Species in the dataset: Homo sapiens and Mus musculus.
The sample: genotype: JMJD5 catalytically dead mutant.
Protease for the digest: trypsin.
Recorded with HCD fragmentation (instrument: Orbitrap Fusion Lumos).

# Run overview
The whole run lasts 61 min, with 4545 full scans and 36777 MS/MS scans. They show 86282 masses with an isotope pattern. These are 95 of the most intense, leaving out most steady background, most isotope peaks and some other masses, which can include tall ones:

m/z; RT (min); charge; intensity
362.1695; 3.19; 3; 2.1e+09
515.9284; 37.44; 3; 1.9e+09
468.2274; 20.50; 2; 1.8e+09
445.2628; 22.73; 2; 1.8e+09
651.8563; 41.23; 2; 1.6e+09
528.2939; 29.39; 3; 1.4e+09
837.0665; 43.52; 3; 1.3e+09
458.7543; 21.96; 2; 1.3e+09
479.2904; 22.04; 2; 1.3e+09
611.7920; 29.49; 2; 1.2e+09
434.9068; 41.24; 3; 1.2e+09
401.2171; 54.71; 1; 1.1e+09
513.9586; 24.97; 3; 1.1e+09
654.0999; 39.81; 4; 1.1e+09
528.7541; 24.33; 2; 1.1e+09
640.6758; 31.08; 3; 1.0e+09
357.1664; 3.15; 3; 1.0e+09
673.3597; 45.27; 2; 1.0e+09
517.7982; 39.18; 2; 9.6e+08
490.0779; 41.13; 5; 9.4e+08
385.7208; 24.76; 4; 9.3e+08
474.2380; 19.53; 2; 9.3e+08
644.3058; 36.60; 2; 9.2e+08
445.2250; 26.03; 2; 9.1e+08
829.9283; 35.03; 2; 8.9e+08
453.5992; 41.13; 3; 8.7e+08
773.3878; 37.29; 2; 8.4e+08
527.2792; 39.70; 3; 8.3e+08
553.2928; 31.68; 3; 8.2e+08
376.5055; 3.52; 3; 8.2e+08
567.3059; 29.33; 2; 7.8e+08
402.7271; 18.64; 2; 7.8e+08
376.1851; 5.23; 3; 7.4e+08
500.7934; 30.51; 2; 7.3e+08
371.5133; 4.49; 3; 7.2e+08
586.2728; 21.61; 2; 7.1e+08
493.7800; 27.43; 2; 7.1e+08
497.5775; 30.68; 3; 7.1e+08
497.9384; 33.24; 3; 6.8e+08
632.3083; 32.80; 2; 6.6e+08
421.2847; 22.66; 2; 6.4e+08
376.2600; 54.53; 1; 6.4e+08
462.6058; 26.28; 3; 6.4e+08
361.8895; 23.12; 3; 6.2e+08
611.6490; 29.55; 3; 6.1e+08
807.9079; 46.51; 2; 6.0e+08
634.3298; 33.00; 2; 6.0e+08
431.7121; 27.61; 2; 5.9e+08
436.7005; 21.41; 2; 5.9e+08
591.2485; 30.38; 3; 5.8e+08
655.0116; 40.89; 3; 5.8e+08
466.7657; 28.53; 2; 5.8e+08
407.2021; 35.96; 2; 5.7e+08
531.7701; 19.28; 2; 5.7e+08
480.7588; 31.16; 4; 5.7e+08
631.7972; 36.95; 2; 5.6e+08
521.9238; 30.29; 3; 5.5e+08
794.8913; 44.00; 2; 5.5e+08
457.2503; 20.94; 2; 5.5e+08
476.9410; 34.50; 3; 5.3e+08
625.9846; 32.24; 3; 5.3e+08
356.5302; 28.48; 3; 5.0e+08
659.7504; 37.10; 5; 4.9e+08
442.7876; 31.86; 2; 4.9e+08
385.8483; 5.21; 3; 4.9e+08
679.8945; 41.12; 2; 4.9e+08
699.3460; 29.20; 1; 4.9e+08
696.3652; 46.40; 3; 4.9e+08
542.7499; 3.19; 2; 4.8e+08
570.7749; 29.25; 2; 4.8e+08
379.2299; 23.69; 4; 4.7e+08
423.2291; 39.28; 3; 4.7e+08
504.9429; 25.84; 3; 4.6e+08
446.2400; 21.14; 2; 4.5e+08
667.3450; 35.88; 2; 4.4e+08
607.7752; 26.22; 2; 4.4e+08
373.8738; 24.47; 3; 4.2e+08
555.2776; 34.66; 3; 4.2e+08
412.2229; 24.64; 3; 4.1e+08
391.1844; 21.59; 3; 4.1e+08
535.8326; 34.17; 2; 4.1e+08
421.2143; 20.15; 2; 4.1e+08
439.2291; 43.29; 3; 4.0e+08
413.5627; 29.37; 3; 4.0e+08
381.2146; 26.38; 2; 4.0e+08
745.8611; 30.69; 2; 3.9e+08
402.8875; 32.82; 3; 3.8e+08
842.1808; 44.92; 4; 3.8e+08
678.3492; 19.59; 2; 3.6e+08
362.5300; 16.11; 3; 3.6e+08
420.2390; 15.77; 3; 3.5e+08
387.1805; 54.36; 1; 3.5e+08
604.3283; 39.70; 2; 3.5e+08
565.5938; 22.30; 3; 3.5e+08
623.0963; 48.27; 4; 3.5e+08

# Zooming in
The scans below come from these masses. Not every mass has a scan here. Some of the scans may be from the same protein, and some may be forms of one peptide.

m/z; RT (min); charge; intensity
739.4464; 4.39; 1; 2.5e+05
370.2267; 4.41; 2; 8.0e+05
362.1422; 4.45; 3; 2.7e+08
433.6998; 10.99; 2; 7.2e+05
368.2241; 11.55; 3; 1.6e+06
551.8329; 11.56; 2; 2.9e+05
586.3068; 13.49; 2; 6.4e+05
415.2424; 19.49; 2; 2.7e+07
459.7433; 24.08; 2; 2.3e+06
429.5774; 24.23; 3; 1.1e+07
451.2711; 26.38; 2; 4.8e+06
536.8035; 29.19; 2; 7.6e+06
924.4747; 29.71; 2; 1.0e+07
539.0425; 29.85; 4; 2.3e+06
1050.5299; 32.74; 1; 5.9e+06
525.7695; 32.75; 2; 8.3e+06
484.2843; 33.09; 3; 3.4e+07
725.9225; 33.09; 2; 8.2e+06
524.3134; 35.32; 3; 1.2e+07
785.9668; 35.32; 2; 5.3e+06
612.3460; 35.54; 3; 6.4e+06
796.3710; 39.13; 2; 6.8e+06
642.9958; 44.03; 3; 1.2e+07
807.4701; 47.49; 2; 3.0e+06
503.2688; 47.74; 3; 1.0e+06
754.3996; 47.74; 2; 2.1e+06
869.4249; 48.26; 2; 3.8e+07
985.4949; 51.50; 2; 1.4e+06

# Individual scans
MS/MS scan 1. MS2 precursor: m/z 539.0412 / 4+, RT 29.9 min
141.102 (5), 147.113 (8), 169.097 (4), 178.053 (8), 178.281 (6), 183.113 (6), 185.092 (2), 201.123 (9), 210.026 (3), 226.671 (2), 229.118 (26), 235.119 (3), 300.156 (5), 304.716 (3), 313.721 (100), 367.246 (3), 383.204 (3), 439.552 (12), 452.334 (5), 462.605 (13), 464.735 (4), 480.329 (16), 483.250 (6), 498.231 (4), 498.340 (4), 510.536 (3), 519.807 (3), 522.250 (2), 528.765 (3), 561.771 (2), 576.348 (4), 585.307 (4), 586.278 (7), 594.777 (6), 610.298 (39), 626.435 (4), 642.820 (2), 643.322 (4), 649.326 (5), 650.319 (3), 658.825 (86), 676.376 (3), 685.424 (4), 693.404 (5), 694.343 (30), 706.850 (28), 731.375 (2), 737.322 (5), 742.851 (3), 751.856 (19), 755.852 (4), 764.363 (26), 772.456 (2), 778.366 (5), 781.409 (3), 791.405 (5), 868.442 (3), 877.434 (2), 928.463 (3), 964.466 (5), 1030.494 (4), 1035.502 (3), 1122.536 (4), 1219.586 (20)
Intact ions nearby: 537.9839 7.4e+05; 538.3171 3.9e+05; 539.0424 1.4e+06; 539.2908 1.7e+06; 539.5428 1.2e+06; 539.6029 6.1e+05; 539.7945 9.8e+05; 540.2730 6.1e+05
Putative peptide: DPERPPVHDQLQDPRLLK
Chance of being right: 0.99
Matched peaks: 147.113: y1; 626.435: y5; 313.721: y5(2+); 498.231: b4; 791.405: b7; 928.463: b8; 464.735: b8(2+); 522.250: b9(2+); 586.278: b10(2+); 642.820: b11(2+); 706.850: b12(2+); 764.363: b13(2+); 755.852: b13-NH3(2+); 185.092: a2; 367.246: int. PRL; 383.204: int. PER; 480.329: int. PRLL; 676.376: int. PERPPV
Probable second peptide in the scan: IDAPPSASVEWC(+57.02)RK, 3+, precursor 539.27. Ions: 229.118: b2; 300.156: b3; 649.326: y4; 778.366: y5; 877.434: y6; 964.466: y7; 1035.502: y8; 1122.536: y9; 1219.586: y10

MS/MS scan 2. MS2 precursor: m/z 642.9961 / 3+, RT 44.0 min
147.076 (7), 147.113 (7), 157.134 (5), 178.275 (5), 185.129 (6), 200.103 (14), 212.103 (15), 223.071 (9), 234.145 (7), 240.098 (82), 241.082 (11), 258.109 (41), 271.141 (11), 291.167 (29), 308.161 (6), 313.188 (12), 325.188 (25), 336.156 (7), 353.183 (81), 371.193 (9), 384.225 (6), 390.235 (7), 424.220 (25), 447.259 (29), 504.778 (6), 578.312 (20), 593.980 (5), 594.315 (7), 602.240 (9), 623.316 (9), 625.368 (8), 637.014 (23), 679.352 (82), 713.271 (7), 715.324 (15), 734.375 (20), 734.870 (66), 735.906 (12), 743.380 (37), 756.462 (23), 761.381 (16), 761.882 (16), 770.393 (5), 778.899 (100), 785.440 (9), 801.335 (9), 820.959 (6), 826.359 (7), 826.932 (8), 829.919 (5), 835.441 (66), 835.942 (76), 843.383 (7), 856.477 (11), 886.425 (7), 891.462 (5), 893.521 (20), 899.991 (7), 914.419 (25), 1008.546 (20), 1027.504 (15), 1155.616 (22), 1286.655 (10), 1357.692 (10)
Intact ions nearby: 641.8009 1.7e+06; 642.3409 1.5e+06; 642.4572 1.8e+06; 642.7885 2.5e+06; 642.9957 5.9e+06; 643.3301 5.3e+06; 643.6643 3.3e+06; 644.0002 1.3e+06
Putative peptide: EQLAQAMFDHIPVGVGSK
Chance of being right: 0.99
Matched peaks: 147.113: y1; 234.145: y2; 291.167: y3; 390.235: y4; 447.259: y5; 756.462: y8; 893.521: y9; 1008.546: y10; 504.778: y10(2+); 1155.616: y11; 578.312: y11(2+); 1286.655: y12; 1357.692: y13; 679.352: y13(2+); 743.380: y14(2+); 778.899: y15(2+); 835.441: y16(2+); 258.109: b2; 371.193: b3; 625.368: y7-H2O; 313.188: y7-H2O(2+); 734.375: y14-H2O(2+); 734.870: y14-NH3(2+); 770.393: y15-NH3(2+); 826.932: y16-NH3(2+); 240.098: b2-H2O; 241.082: b2-NH3; 353.183: b3-H2O; 424.220: b4-H2O; 623.316: b6-H2O; 157.134: int. LA-CO; 185.129: int. LA; 200.103: int. AQ; 271.141: int. AQA; 384.225: int. LAQA; 835.942: y16(2+) M+1

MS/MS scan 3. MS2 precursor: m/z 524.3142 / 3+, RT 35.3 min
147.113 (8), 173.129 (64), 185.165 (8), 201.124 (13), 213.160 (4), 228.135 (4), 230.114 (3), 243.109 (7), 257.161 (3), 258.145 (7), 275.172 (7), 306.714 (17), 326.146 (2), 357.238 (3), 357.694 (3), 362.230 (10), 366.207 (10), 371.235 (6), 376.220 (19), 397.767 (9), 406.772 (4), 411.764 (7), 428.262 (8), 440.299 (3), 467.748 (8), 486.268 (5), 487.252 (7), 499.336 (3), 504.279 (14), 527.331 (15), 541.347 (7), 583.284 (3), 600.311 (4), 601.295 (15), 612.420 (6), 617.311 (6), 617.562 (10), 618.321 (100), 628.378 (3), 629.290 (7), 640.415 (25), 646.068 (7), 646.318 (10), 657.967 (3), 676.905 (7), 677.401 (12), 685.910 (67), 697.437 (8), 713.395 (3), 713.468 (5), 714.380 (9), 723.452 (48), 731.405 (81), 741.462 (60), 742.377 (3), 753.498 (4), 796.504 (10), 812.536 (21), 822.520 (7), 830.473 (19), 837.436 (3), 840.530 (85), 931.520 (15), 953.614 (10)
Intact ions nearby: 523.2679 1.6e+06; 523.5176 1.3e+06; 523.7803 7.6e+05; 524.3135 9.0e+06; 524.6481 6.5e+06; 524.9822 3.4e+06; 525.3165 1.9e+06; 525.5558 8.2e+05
Putative peptide: SIARVLTVINQTQK
Chance of being right: 0.99
Matched peaks: 147.113: y1; 275.172: y2; 376.220: y3; 504.279: y4; 618.321: y5; 731.405: y6; 366.207: y6(2+); 830.473: y7; 931.520: y8; 685.910: y12(2+); 201.124: b2; 428.262: b4; 527.331: b5; 640.415: b6; 741.462: b7; 371.235: b7(2+); 840.530: b8; 953.614: b9; 257.161: y2-H2O; 258.145: y2-NH3; 486.268: y4-H2O; 487.252: y4-NH3; 600.311: y5-H2O; 601.295: y5-NH3; 713.395: y6-H2O; 714.380: y6-NH3; 357.694: y6-NH3(2+); 676.905: y12-H2O(2+); 677.401: y12-NH3(2+); 723.452: b7-H2O; 362.230: b7-H2O(2+); 822.520: b8-H2O; 411.764: b8-H2O(2+); 173.129: a2; 499.336: a5; 612.420: a6; 713.468: a7; 812.536: a8; 185.165: int. VL-CO; 213.160: int. VL; 228.135: int. IN; 230.114: int. QT; 243.109: int. NQ; 440.299: int. IARV

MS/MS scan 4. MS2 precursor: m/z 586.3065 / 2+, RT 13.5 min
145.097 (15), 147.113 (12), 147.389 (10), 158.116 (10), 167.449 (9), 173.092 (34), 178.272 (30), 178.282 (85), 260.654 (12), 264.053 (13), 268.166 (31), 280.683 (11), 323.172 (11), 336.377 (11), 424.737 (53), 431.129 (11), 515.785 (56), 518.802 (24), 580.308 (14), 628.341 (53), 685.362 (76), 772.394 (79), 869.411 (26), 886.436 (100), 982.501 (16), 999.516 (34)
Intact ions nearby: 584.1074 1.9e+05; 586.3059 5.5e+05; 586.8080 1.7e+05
Putative peptide: ATLNSGPGAQQK
Chance of being right: 0.99
Matched peaks: 147.113: y1; 628.341: y6; 685.362: y7; 772.394: y8; 886.436: y9; 999.516: y10; 173.092: b2; 869.411: y9-NH3; 982.501: y10-NH3; 268.166: b3-H2O; 145.097: a2

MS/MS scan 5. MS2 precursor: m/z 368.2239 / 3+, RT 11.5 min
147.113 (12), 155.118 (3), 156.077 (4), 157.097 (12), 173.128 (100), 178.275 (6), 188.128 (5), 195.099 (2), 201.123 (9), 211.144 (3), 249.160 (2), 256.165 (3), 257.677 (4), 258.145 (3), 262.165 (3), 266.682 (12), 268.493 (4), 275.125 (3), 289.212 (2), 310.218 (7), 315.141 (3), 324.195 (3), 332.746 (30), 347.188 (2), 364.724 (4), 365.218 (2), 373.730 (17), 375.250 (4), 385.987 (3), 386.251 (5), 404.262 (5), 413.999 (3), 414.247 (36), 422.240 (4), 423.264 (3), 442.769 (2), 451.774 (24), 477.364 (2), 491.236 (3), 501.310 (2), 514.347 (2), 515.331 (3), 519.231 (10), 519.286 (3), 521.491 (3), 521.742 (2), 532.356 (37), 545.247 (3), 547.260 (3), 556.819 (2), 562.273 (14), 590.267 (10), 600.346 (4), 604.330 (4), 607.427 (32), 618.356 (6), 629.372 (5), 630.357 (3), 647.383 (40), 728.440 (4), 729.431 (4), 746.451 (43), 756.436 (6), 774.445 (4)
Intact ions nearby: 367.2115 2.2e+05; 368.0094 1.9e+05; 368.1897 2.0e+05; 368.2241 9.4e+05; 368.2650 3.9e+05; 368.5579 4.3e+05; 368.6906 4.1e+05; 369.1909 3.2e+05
Putative peptide: TVGVVDTRKK
Chance of being right: 0.99
Matched peaks: 147.113: y1; 532.356: y4; 266.682: y4(2+); 647.383: y5; 324.195: y5(2+); 746.451: y6; 373.730: y6(2+); 423.264: y7(2+); 451.774: y8(2+); 501.310: y9(2+); 201.123: b2; 258.145: b3; 514.347: y4-H2O; 515.331: y4-NH3; 257.677: y4-H2O(2+); 629.372: y5-H2O; 630.357: y5-NH3; 728.440: y6-H2O; 729.431: y6-NH3; 364.724: y6-H2O(2+); 365.218: y6-NH3(2+); 442.769: y8-H2O(2+); 173.128: a2; 157.097: int. VG; 256.165: int. VGV; 386.251: int. TRK

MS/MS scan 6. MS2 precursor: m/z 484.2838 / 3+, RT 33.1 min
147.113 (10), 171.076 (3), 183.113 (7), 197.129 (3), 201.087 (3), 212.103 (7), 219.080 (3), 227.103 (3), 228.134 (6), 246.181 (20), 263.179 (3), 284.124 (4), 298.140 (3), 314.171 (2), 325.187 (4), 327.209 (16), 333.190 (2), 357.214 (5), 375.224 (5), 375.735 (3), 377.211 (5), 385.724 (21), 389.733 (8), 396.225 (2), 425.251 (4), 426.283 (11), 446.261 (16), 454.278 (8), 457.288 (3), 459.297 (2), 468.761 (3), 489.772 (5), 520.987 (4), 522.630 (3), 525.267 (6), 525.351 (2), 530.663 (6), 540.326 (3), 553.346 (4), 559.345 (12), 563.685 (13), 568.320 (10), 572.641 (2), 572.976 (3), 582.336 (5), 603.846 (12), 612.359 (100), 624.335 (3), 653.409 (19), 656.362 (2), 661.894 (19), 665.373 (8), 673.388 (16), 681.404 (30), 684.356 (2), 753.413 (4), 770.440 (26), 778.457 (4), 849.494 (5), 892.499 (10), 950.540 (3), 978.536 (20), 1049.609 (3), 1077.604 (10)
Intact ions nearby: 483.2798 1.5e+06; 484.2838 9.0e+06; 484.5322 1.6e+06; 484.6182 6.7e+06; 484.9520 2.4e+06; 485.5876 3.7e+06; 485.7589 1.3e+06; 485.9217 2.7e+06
Putative peptide: GAVPRSIPNLAEVK
Chance of being right: 0.99
Matched peaks: 147.113: y1; 246.181: y2; 375.224: y3; 446.261: y4; 559.345: y5; 673.388: y6; 770.440: y7; 385.724: y7(2+); 612.359: y11(2+); 661.894: y12(2+); 228.134: b3; 325.187: b4; 568.320: b6; 681.404: b7; 778.457: b8; 389.733: b8(2+); 892.499: b9; 357.214: y3-H2O; 656.362: y6-NH3; 753.413: y7-NH3; 377.211: y7-NH3(2+); 603.846: y11-NH3(2+); 540.326: a6; 653.409: a7; 197.129: int. VP; 201.087: int. AE; 212.103: int. PN; 314.171: int. LAE; 396.225: int. PNLA; 454.278: int. PRSI; 525.267: int. PNLAE; 624.335: int. PNLAEV; 665.373: int. PRSIPN

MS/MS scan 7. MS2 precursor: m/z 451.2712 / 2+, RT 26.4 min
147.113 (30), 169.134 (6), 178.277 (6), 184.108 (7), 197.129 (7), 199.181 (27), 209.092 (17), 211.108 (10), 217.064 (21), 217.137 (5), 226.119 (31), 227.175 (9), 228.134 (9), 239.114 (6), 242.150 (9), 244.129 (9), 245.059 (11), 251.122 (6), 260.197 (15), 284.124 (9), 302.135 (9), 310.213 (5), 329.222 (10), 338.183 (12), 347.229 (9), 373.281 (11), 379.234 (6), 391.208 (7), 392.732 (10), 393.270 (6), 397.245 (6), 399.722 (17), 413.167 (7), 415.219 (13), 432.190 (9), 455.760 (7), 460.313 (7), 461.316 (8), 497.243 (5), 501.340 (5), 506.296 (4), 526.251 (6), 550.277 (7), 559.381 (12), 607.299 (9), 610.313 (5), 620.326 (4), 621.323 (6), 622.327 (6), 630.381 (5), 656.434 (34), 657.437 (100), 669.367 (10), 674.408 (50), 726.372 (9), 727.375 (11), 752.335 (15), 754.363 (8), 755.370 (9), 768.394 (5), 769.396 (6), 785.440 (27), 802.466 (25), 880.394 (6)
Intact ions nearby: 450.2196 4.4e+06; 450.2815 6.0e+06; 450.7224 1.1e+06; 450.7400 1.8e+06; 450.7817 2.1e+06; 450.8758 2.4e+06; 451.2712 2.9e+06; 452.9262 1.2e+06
Putative peptide: VQDSVLIK
Chance of being right: 0.99
Matched peaks: 147.113: y1; 260.197: y2; 373.281: y3; 559.381: y5; 674.408: y6; 802.466: y7; 228.134: b2; 785.440: y7-NH3; 392.732: y7-H2O(2+); 211.108: b2-NH3; 413.167: b4-NH3; 284.124: int. DSV-H2O; 302.135: int. DSV; 415.219: int. DSVL

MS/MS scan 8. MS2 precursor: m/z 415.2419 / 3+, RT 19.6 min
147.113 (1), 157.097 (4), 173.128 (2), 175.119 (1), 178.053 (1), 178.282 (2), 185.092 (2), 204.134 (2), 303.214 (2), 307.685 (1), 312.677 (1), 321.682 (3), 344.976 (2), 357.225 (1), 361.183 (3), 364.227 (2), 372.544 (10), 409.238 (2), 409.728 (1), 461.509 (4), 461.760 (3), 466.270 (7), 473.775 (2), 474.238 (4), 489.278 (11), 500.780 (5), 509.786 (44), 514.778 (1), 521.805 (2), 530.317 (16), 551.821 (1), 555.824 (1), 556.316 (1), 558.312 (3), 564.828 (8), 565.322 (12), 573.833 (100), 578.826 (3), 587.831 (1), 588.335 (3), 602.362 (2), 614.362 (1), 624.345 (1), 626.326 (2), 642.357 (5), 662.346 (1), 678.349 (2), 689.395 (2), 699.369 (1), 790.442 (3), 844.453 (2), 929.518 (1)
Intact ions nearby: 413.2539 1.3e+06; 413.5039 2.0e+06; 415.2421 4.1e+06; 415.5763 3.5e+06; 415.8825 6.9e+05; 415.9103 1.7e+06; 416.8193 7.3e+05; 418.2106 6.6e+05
Putative peptide: PSLRTSIGERK
Chance of being right: 0.90
Matched peaks: 147.113: y1; 303.214: y2; 489.278: y4; 602.362: y5; 689.395: y6; 790.442: y7; 473.775: y8(2+); 530.317: y9(2+); 573.833: y10(2+); 185.092: b2; 642.357: b6; 321.682: b6(2+); 929.518: y8-NH3; 521.805: y9-NH3(2+); 564.828: y10-H2O(2+); 565.322: y10-NH3(2+); 624.345: b6-H2O; 312.677: b6-H2O(2+); 157.097: a2; 614.362: a6; 409.238: prec-H2O(3+); 357.225: int. SLR

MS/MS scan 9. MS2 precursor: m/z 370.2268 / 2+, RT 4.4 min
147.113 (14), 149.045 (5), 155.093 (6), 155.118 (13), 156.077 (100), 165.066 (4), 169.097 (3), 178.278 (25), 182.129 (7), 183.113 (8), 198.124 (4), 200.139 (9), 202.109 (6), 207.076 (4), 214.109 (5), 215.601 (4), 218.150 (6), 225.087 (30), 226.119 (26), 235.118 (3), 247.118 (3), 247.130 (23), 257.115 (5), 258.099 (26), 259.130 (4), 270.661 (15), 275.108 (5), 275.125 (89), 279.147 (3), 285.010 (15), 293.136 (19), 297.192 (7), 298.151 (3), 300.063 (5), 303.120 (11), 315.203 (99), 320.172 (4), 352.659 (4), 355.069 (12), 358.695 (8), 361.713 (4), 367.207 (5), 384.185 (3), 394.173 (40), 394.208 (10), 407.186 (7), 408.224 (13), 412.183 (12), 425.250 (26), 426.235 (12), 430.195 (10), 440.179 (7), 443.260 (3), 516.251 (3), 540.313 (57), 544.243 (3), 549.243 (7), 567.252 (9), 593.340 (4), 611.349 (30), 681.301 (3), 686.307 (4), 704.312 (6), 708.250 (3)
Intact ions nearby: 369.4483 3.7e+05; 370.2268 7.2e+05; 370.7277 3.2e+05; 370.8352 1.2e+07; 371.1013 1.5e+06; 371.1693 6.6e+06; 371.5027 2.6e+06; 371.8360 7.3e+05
Putative peptide: KAPQPAK
Chance of being right: 0.99
Matched peaks: 147.113: y1; 218.150: y2; 315.203: y3; 443.260: y4; 540.313: y5; 270.661: y5(2+); 611.349: y6; 200.139: b2; 297.192: b3; 425.250: b4; 593.340: b6; 426.235: y4-NH3; 182.129: b2-H2O; 183.113: b2-NH3; 408.224: b4-NH3; 361.713: prec-NH3(2+); 394.208: int. APQP

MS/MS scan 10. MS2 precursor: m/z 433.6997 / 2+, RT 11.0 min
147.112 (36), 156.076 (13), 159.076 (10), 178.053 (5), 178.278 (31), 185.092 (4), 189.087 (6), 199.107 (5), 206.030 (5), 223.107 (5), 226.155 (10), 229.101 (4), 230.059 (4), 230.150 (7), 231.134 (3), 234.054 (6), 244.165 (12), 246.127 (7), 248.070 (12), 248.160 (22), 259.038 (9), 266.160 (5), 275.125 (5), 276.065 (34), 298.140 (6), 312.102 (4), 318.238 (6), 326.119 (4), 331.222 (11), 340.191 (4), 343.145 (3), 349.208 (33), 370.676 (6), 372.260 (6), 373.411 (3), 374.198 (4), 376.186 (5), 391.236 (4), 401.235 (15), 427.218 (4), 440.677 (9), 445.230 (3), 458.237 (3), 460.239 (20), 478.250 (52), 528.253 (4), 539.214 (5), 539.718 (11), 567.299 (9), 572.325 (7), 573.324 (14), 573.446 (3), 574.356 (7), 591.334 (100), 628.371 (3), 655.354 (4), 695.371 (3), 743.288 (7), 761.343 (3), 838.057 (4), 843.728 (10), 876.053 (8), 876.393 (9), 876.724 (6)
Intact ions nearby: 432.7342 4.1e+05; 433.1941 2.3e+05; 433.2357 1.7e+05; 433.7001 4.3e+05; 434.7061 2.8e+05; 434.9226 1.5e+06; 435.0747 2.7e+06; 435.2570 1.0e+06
Putative peptide: DC(+57.02)LETTK
Chance of being right: 0.99
Matched peaks: 147.112: y1; 248.160: y2; 349.208: y3; 478.250: y4; 591.334: y5; 376.186: y6(2+); 276.065: b2; 230.150: y2-H2O; 231.134: y2-NH3; 460.239: y4-H2O; 573.324: y5-H2O; 248.070: a2; 445.230: int. LETT

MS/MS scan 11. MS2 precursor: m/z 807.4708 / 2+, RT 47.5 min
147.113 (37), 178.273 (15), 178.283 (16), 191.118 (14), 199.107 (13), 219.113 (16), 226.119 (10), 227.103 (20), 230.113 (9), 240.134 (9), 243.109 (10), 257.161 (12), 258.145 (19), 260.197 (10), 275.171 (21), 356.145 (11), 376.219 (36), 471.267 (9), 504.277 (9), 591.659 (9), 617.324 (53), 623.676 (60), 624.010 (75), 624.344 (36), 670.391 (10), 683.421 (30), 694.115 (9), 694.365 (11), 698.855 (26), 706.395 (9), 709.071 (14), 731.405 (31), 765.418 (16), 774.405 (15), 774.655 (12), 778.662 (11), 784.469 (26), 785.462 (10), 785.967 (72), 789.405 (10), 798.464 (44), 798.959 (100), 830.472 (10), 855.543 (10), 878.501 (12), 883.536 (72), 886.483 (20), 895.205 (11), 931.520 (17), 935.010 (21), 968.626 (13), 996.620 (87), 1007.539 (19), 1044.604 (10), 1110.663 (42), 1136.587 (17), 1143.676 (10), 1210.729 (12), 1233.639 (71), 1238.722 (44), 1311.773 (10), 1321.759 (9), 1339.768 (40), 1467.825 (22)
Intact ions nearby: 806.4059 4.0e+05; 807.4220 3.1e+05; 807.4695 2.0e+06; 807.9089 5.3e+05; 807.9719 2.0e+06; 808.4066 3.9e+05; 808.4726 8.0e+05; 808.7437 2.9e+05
Against scan 3, this peptide measures about 43.01 Da heavier. Shared peaks include scan 3's y1, y2, y3, y4, y6, y7 and y8. Moved by the same mass: that scan's b4 to 471.267, b6 to 683.421, b7 to 784.469, b8 to 883.536, b9 to 996.620.
Putative peptide: (+43.01)-SIARVLTVINQTQK
Chance of being right: 0.85
Matched peaks: 147.113: y1; 275.171: y2; 376.219: y3; 504.277: y4; 731.405: y6; 830.472: y7; 931.520: y8; 1044.604: y9; 1143.676: y10; 471.267: b4; 683.421: b6; 784.469: b7; 883.536: b8; 996.620: b9; 1110.663: b10; 1238.722: b11; 1339.768: b12; 670.391: b12(2+); 1467.825: b13; 257.161: y2-H2O; 258.145: y2-NH3; 226.119: b2-H2O; 1321.759: b12-H2O; 855.543: a8; 968.626: a9; 1210.729: a11; 1311.773: a12; 798.464: prec-H2O(2+); 798.959: prec-NH3(2+); 230.113: int. QT; 243.109: int. NQ

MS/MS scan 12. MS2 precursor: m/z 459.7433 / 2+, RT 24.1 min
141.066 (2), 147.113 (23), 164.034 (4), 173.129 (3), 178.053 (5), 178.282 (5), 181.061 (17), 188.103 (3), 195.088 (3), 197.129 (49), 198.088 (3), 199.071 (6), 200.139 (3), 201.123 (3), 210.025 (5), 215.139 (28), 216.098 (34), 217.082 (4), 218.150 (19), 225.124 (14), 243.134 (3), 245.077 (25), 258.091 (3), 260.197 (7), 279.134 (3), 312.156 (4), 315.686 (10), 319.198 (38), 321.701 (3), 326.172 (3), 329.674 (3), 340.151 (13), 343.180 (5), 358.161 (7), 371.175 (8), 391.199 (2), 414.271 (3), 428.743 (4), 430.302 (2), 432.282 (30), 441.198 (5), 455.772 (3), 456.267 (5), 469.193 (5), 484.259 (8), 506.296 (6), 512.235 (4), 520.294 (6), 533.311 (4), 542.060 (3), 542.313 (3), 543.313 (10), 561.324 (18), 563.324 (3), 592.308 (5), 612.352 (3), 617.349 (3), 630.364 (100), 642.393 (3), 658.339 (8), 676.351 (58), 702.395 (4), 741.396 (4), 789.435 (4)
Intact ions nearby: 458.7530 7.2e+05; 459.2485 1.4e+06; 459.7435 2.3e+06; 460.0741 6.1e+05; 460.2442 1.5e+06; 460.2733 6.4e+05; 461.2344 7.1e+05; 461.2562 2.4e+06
Putative peptide: ELDEITAK
Chance of being right: 0.99
Matched peaks: 147.113: y1; 218.150: y2; 319.198: y3; 432.282: y4; 561.324: y5; 676.351: y6; 789.435: y7; 243.134: b2; 358.161: b3; 200.139: y2-H2O; 201.123: y2-NH3; 414.271: y4-H2O; 543.313: y5-H2O; 658.339: y6-H2O; 329.674: y6-H2O(2+); 225.124: b2-H2O; 340.151: b3-H2O; 469.193: b4-H2O; 215.139: a2; 217.082: int. DE-CO; 245.077: int. DE

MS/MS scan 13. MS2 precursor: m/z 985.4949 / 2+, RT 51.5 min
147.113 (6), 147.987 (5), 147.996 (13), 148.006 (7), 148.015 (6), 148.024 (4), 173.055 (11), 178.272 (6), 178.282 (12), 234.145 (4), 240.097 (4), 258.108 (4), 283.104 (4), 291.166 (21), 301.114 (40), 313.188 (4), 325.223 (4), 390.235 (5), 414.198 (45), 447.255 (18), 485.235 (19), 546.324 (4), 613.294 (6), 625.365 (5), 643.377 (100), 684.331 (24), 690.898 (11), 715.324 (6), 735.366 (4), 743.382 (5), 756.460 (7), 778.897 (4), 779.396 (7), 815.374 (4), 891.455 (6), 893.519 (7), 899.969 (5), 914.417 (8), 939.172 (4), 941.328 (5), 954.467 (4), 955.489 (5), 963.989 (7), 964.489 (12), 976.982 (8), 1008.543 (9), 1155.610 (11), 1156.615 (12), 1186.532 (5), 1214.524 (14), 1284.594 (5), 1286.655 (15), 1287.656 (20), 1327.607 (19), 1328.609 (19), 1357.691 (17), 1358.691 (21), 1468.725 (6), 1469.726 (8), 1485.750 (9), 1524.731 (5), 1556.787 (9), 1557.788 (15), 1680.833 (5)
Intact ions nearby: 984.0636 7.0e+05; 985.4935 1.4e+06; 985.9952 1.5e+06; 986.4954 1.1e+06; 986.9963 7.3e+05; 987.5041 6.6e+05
Against scan 2, this peptide measures about 43.01 Da heavier. The peaks in common include scan 2's y8, y9, y10, y11, y12, y13, y14(2+) and y15(2+). Shifted by that mass: scan 2's b2 to 301.114, b3 to 414.198.
Putative peptide: (+43.01)-EQLAQAMFDHIPVGVGSK
Chance of being right: 0.90
Matched peaks: 147.113: y1; 234.145: y2; 291.166: y3; 390.235: y4; 447.255: y5; 546.324: y6; 643.377: y7; 756.460: y8; 893.519: y9; 1008.543: y10; 1155.610: y11; 1286.655: y12; 1357.691: y13; 1485.750: y14; 743.382: y14(2+); 1556.787: y15; 778.897: y15(2+); 173.055: b1; 301.114: b2; 414.198: b3; 485.235: b4; 613.294: b5; 684.331: b6; 815.374: b7; 1214.524: b10; 1327.607: b11; 625.365: y7-H2O; 1468.725: y14-NH3; 283.104: b2-H2O; 1186.532: a10; 976.982: prec-NH3(2+); 313.188: int. QLA; 779.396: y15(2+) M+1; 1156.615: y11 M+1; 1287.656: y12 M+1; 1328.609: b11 M+1; 1358.691: y13 M+1; 1469.726: y14-NH3 M+1; 1557.788: y15 M+1

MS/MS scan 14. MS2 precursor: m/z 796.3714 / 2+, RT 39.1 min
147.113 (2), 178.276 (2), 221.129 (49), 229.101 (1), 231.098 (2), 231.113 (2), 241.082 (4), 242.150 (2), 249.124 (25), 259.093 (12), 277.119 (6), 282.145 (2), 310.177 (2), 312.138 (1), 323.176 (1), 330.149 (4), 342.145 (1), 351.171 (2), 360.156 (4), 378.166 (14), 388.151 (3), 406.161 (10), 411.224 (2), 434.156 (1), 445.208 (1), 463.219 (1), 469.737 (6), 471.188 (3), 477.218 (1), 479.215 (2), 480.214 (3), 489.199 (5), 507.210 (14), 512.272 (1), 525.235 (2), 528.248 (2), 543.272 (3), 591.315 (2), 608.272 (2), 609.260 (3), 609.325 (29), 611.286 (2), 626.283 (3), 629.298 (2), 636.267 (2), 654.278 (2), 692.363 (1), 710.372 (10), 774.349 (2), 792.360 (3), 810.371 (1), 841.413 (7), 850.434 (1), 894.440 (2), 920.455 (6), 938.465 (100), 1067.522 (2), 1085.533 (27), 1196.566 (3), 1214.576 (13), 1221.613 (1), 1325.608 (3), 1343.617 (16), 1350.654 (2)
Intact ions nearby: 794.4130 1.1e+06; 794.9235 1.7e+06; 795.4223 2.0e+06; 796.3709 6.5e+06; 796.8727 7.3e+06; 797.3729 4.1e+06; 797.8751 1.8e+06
Putative peptide: TFEEFPMTPTTYK
Chance of being right: 0.99
Matched peaks: 147.113: y1; 310.177: y2; 411.224: y3; 512.272: y4; 609.325: y5; 710.372: y6; 841.413: y7; 938.465: y8; 469.737: y8(2+); 1085.533: y9; 543.272: y9(2+); 1214.576: y10; 1343.617: y11; 249.124: b2; 378.166: b3; 507.210: b4; 654.278: b5; 591.315: y5-H2O; 692.363: y6-H2O; 920.455: y8-H2O; 1067.522: y9-H2O; 1196.566: y10-H2O; 1325.608: y11-H2O; 231.113: b2-H2O; 360.156: b3-H2O; 489.199: b4-H2O; 636.267: b5-H2O; 221.129: a2; 479.215: a4; 626.283: a5; 229.101: int. PM; 231.098: int. EE-CO; 241.082: int. EE-H2O; 259.093: int. EE; 277.119: int. FE; 312.138: int. PMT-H2O; 330.149: int. PMT; 388.151: int. FEE-H2O; 406.161: int. FEE; 463.219: int. PTTY; 477.218: int. FPMT; 528.248: int. PMTPT; 629.298: int. PMTPTT

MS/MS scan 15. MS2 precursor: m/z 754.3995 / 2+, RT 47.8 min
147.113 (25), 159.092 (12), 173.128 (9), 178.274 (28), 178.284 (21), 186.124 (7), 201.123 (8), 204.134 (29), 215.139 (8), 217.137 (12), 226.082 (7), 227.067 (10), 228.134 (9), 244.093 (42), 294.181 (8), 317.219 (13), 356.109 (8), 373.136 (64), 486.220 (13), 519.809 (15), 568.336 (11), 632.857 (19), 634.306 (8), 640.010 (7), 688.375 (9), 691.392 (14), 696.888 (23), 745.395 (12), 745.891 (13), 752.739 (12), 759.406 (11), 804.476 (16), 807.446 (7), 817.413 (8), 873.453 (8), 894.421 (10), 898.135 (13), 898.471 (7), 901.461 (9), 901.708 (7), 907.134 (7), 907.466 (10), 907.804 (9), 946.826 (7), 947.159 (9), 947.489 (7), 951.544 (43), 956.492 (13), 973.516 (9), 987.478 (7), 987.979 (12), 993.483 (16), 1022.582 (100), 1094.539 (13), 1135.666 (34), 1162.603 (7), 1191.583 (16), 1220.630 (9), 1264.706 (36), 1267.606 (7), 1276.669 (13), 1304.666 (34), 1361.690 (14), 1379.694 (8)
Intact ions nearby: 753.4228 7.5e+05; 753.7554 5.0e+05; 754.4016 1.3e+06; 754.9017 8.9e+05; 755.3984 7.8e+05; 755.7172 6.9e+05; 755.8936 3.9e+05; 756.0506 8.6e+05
Putative peptide: DQEIAFLRSMLGK
Chance of being right: 0.99
Matched peaks: 147.113: y1; 204.134: y2; 317.219: y3; 691.392: y6; 804.476: y7; 951.544: y8; 1022.582: y9; 1135.666: y10; 568.336: y10(2+); 1264.706: y11; 632.857: y11(2+); 696.888: y12(2+); 244.093: b2; 373.136: b3; 486.220: b4; 817.413: b7; 973.516: b8; 1191.583: b10; 1304.666: b11; 1361.690: b12; 186.124: y2-H2O; 688.375: y12-NH3(2+); 226.082: b2-H2O; 227.067: b2-NH3; 356.109: b3-NH3; 956.492: b8-NH3; 1276.669: a11; 745.395: prec-H2O(2+); 745.891: prec-NH3(2+)

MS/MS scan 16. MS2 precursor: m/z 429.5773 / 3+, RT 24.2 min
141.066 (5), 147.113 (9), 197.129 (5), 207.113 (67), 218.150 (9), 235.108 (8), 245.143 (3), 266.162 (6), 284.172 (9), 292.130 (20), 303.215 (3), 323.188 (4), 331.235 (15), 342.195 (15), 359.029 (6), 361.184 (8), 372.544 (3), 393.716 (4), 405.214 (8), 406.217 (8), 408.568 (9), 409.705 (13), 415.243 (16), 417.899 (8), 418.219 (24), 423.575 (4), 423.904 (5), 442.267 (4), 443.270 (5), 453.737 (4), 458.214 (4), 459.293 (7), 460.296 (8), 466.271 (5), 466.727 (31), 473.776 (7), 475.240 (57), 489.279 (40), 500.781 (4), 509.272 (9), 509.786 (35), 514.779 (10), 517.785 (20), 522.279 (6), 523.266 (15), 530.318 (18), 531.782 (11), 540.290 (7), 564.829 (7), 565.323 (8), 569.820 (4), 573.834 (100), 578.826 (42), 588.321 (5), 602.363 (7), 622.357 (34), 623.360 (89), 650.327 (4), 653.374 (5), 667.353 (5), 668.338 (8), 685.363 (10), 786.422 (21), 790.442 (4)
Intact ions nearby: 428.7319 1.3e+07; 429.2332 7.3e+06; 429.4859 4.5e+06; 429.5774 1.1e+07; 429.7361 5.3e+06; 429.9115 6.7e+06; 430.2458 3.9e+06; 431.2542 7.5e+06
Putative peptide: (+43.01)-SPLRTSINSLR
Chance of being right: 0.25
Matched peaks: 489.279: y4; 245.143: y4(2+); 602.363: y5; 790.442: y7; 473.776: y8(2+); 530.318: y9(2+); 685.363: b6; 667.353: b6-H2O; 668.338: b6-NH3; 423.575: prec-H2O(3+); 423.904: prec-NH3(3+)

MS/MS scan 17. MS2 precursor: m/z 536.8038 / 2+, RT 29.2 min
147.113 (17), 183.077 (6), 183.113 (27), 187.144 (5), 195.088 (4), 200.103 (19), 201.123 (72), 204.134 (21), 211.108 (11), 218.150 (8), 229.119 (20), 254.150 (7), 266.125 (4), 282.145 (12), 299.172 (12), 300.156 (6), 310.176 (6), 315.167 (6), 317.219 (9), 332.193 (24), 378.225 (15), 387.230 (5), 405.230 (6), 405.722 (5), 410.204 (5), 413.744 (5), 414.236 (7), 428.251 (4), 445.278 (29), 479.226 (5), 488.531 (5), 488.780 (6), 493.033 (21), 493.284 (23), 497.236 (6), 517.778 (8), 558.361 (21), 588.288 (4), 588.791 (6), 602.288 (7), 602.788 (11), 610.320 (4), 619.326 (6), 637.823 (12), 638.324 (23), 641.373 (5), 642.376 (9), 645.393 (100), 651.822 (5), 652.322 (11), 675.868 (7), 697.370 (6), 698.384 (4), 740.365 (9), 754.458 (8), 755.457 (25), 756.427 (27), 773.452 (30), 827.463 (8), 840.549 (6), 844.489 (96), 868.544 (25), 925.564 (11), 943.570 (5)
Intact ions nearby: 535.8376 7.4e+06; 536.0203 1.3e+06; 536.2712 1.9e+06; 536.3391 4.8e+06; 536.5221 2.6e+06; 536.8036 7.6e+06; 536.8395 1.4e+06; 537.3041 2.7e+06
Putative peptide: EVAQSLLNAK
Chance of being right: 0.99
Matched peaks: 147.113: y1; 218.150: y2; 332.193: y3; 445.278: y4; 558.361: y5; 645.393: y6; 773.452: y7; 387.230: y7(2+); 844.489: y8; 229.119: b2; 300.156: b3; 315.167: y3-NH3; 428.251: y4-NH3; 756.427: y7-NH3; 378.225: y7-H2O(2+); 827.463: y8-NH3; 413.744: y8-H2O(2+); 414.236: y8-NH3(2+); 211.108: b2-H2O; 282.145: b3-H2O; 410.204: b4-H2O; 497.236: b5-H2O; 610.320: b6-H2O; 201.123: a2; 200.103: int. AQ; 299.172: int. VAQ

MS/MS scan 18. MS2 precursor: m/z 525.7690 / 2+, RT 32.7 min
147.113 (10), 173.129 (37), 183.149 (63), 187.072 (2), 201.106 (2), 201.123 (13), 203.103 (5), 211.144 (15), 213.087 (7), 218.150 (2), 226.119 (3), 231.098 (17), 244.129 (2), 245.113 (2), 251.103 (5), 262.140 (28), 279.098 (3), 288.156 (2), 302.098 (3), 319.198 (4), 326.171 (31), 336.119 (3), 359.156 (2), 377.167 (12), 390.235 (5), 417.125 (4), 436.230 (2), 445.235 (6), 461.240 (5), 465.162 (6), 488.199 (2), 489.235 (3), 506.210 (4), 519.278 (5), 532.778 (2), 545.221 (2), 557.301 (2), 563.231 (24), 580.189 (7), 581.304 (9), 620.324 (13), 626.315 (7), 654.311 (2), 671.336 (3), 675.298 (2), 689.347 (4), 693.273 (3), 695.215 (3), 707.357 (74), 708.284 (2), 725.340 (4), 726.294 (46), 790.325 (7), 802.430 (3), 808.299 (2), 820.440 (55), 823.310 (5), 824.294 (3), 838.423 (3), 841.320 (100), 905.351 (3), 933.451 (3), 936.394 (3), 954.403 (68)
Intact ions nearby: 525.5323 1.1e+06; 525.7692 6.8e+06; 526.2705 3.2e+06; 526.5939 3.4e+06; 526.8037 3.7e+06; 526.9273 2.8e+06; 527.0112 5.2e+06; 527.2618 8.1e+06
Putative peptide: TEISEKESK
Chance of being right: 0.95
Matched peaks: 147.113: y1; 620.324: y5; 707.357: y6; 820.440: y7; 231.098: b2; 689.347: y6-H2O; 802.430: y7-H2O; 213.087: b2-H2O; 326.171: b3-H2O; 203.103: a2

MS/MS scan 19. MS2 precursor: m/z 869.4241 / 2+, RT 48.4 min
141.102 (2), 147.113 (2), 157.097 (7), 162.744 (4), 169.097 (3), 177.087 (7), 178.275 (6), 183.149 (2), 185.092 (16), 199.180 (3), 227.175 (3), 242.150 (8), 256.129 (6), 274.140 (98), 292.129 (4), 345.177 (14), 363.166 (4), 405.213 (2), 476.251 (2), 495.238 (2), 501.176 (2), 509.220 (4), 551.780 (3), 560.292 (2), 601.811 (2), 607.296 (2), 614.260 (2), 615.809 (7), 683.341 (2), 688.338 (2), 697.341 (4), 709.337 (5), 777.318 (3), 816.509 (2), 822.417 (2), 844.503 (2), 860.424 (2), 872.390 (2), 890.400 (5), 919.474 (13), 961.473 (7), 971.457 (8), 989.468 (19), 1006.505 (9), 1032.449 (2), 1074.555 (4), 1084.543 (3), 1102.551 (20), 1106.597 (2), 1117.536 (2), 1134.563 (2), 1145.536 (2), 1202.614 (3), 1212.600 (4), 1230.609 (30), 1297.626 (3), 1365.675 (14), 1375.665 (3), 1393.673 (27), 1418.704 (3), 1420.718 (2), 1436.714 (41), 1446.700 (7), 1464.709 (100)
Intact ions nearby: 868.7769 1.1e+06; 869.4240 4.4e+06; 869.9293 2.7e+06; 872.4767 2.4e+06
Putative peptide: ENDFDRLVLQYAPSA
Chance of being right: 0.99
Matched peaks: 177.087: y2; 274.140: y3; 345.177: y4; 777.318: b6; 890.400: b7; 989.468: b8; 495.238: b8(2+); 1102.551: b9; 551.780: b9(2+); 1230.609: b10; 615.809: b10(2+); 1393.673: b11; 697.341: b11(2+); 1464.709: b12; 256.129: y3-H2O; 872.390: b7-H2O; 971.457: b8-H2O; 1084.543: b9-H2O; 1212.600: b10-H2O; 607.296: b10-NH3(2+); 1375.665: b11-H2O; 688.338: b11-H2O(2+); 1446.700: b12-H2O; 961.473: a8; 1074.555: a9; 1202.614: a10; 1365.675: a11; 1436.714: a12; 860.424: prec-H2O(2+); 141.102: int. AP-CO; 157.097: int. PS-CO; 169.097: int. AP; 185.092: int. PS; 242.150: int. LQ; 292.129: int. QY; 363.166: int. QYA; 405.213: int. LQY; 476.251: int. LQYA

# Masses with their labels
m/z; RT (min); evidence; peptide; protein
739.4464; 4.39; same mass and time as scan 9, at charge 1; KAPQPAK; HDAC6
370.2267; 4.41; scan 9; KAPQPAK; HDAC6
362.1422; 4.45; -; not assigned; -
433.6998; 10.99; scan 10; DC(+57.02)LETTK; SETX
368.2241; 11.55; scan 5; TVGVVDTRKK; SETX
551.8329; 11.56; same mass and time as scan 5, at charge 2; TVGVVDTRKK; SETX
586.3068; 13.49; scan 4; ATLNSGPGAQQK; CLIP2
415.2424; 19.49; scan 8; PSLRTSIGERK; -
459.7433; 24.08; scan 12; ELDEITAK; CDC40
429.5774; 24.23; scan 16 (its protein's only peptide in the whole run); (+43.01)-SPLRTSINSLR (only a guess); JPH3, if the peptide is right (rests on one peptide)
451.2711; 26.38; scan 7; VQDSVLIK; SETX
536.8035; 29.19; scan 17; EVAQSLLNAK; SPC24
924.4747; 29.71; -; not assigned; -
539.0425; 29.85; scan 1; DPERPPVHDQLQDPRLLK; SETX
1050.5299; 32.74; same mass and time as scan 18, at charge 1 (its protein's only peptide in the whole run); TEISEKESK; TRDN (rests on one peptide)
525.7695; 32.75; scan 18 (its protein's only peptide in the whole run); TEISEKESK; TRDN (rests on one peptide)
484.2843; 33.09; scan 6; GAVPRSIPNLAEVK; HDAC6
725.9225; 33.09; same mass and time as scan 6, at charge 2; GAVPRSIPNLAEVK; HDAC6
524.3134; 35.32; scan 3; SIARVLTVINQTQK; RPL35
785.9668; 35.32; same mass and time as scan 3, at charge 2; SIARVLTVINQTQK; RPL35
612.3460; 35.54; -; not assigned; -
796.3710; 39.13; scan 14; TFEEFPMTPTTYK; FLT4
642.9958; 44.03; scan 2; EQLAQAMFDHIPVGVGSK; RTCB
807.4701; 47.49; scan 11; (+43.01)-SIARVLTVINQTQK; RPL35
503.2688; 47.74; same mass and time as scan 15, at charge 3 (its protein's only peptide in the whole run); DQEIAFLRSMLGK; TRAF7 (rests on one peptide)
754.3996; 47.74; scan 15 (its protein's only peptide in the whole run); DQEIAFLRSMLGK; TRAF7 (rests on one peptide)
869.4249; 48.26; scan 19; ENDFDRLVLQYAPSA; COPE
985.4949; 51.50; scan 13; (+43.01)-EQLAQAMFDHIPVGVGSK; RTCB

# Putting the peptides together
- Scans 1, 5, 7 and 10: 4 peptides of Probable helicase senataxin (SETX, Q7Z333). These scans cover residues 652-659, 1316-1325, 1553-1559 and 2526-2543 of its 2677 residues.
- Scans 6 and 9: 2 peptides of Protein deacetylase HDAC6 (HDAC6, Q9UBN7). These scans cover residues 38-51 and 854-860 of its 1215 residues.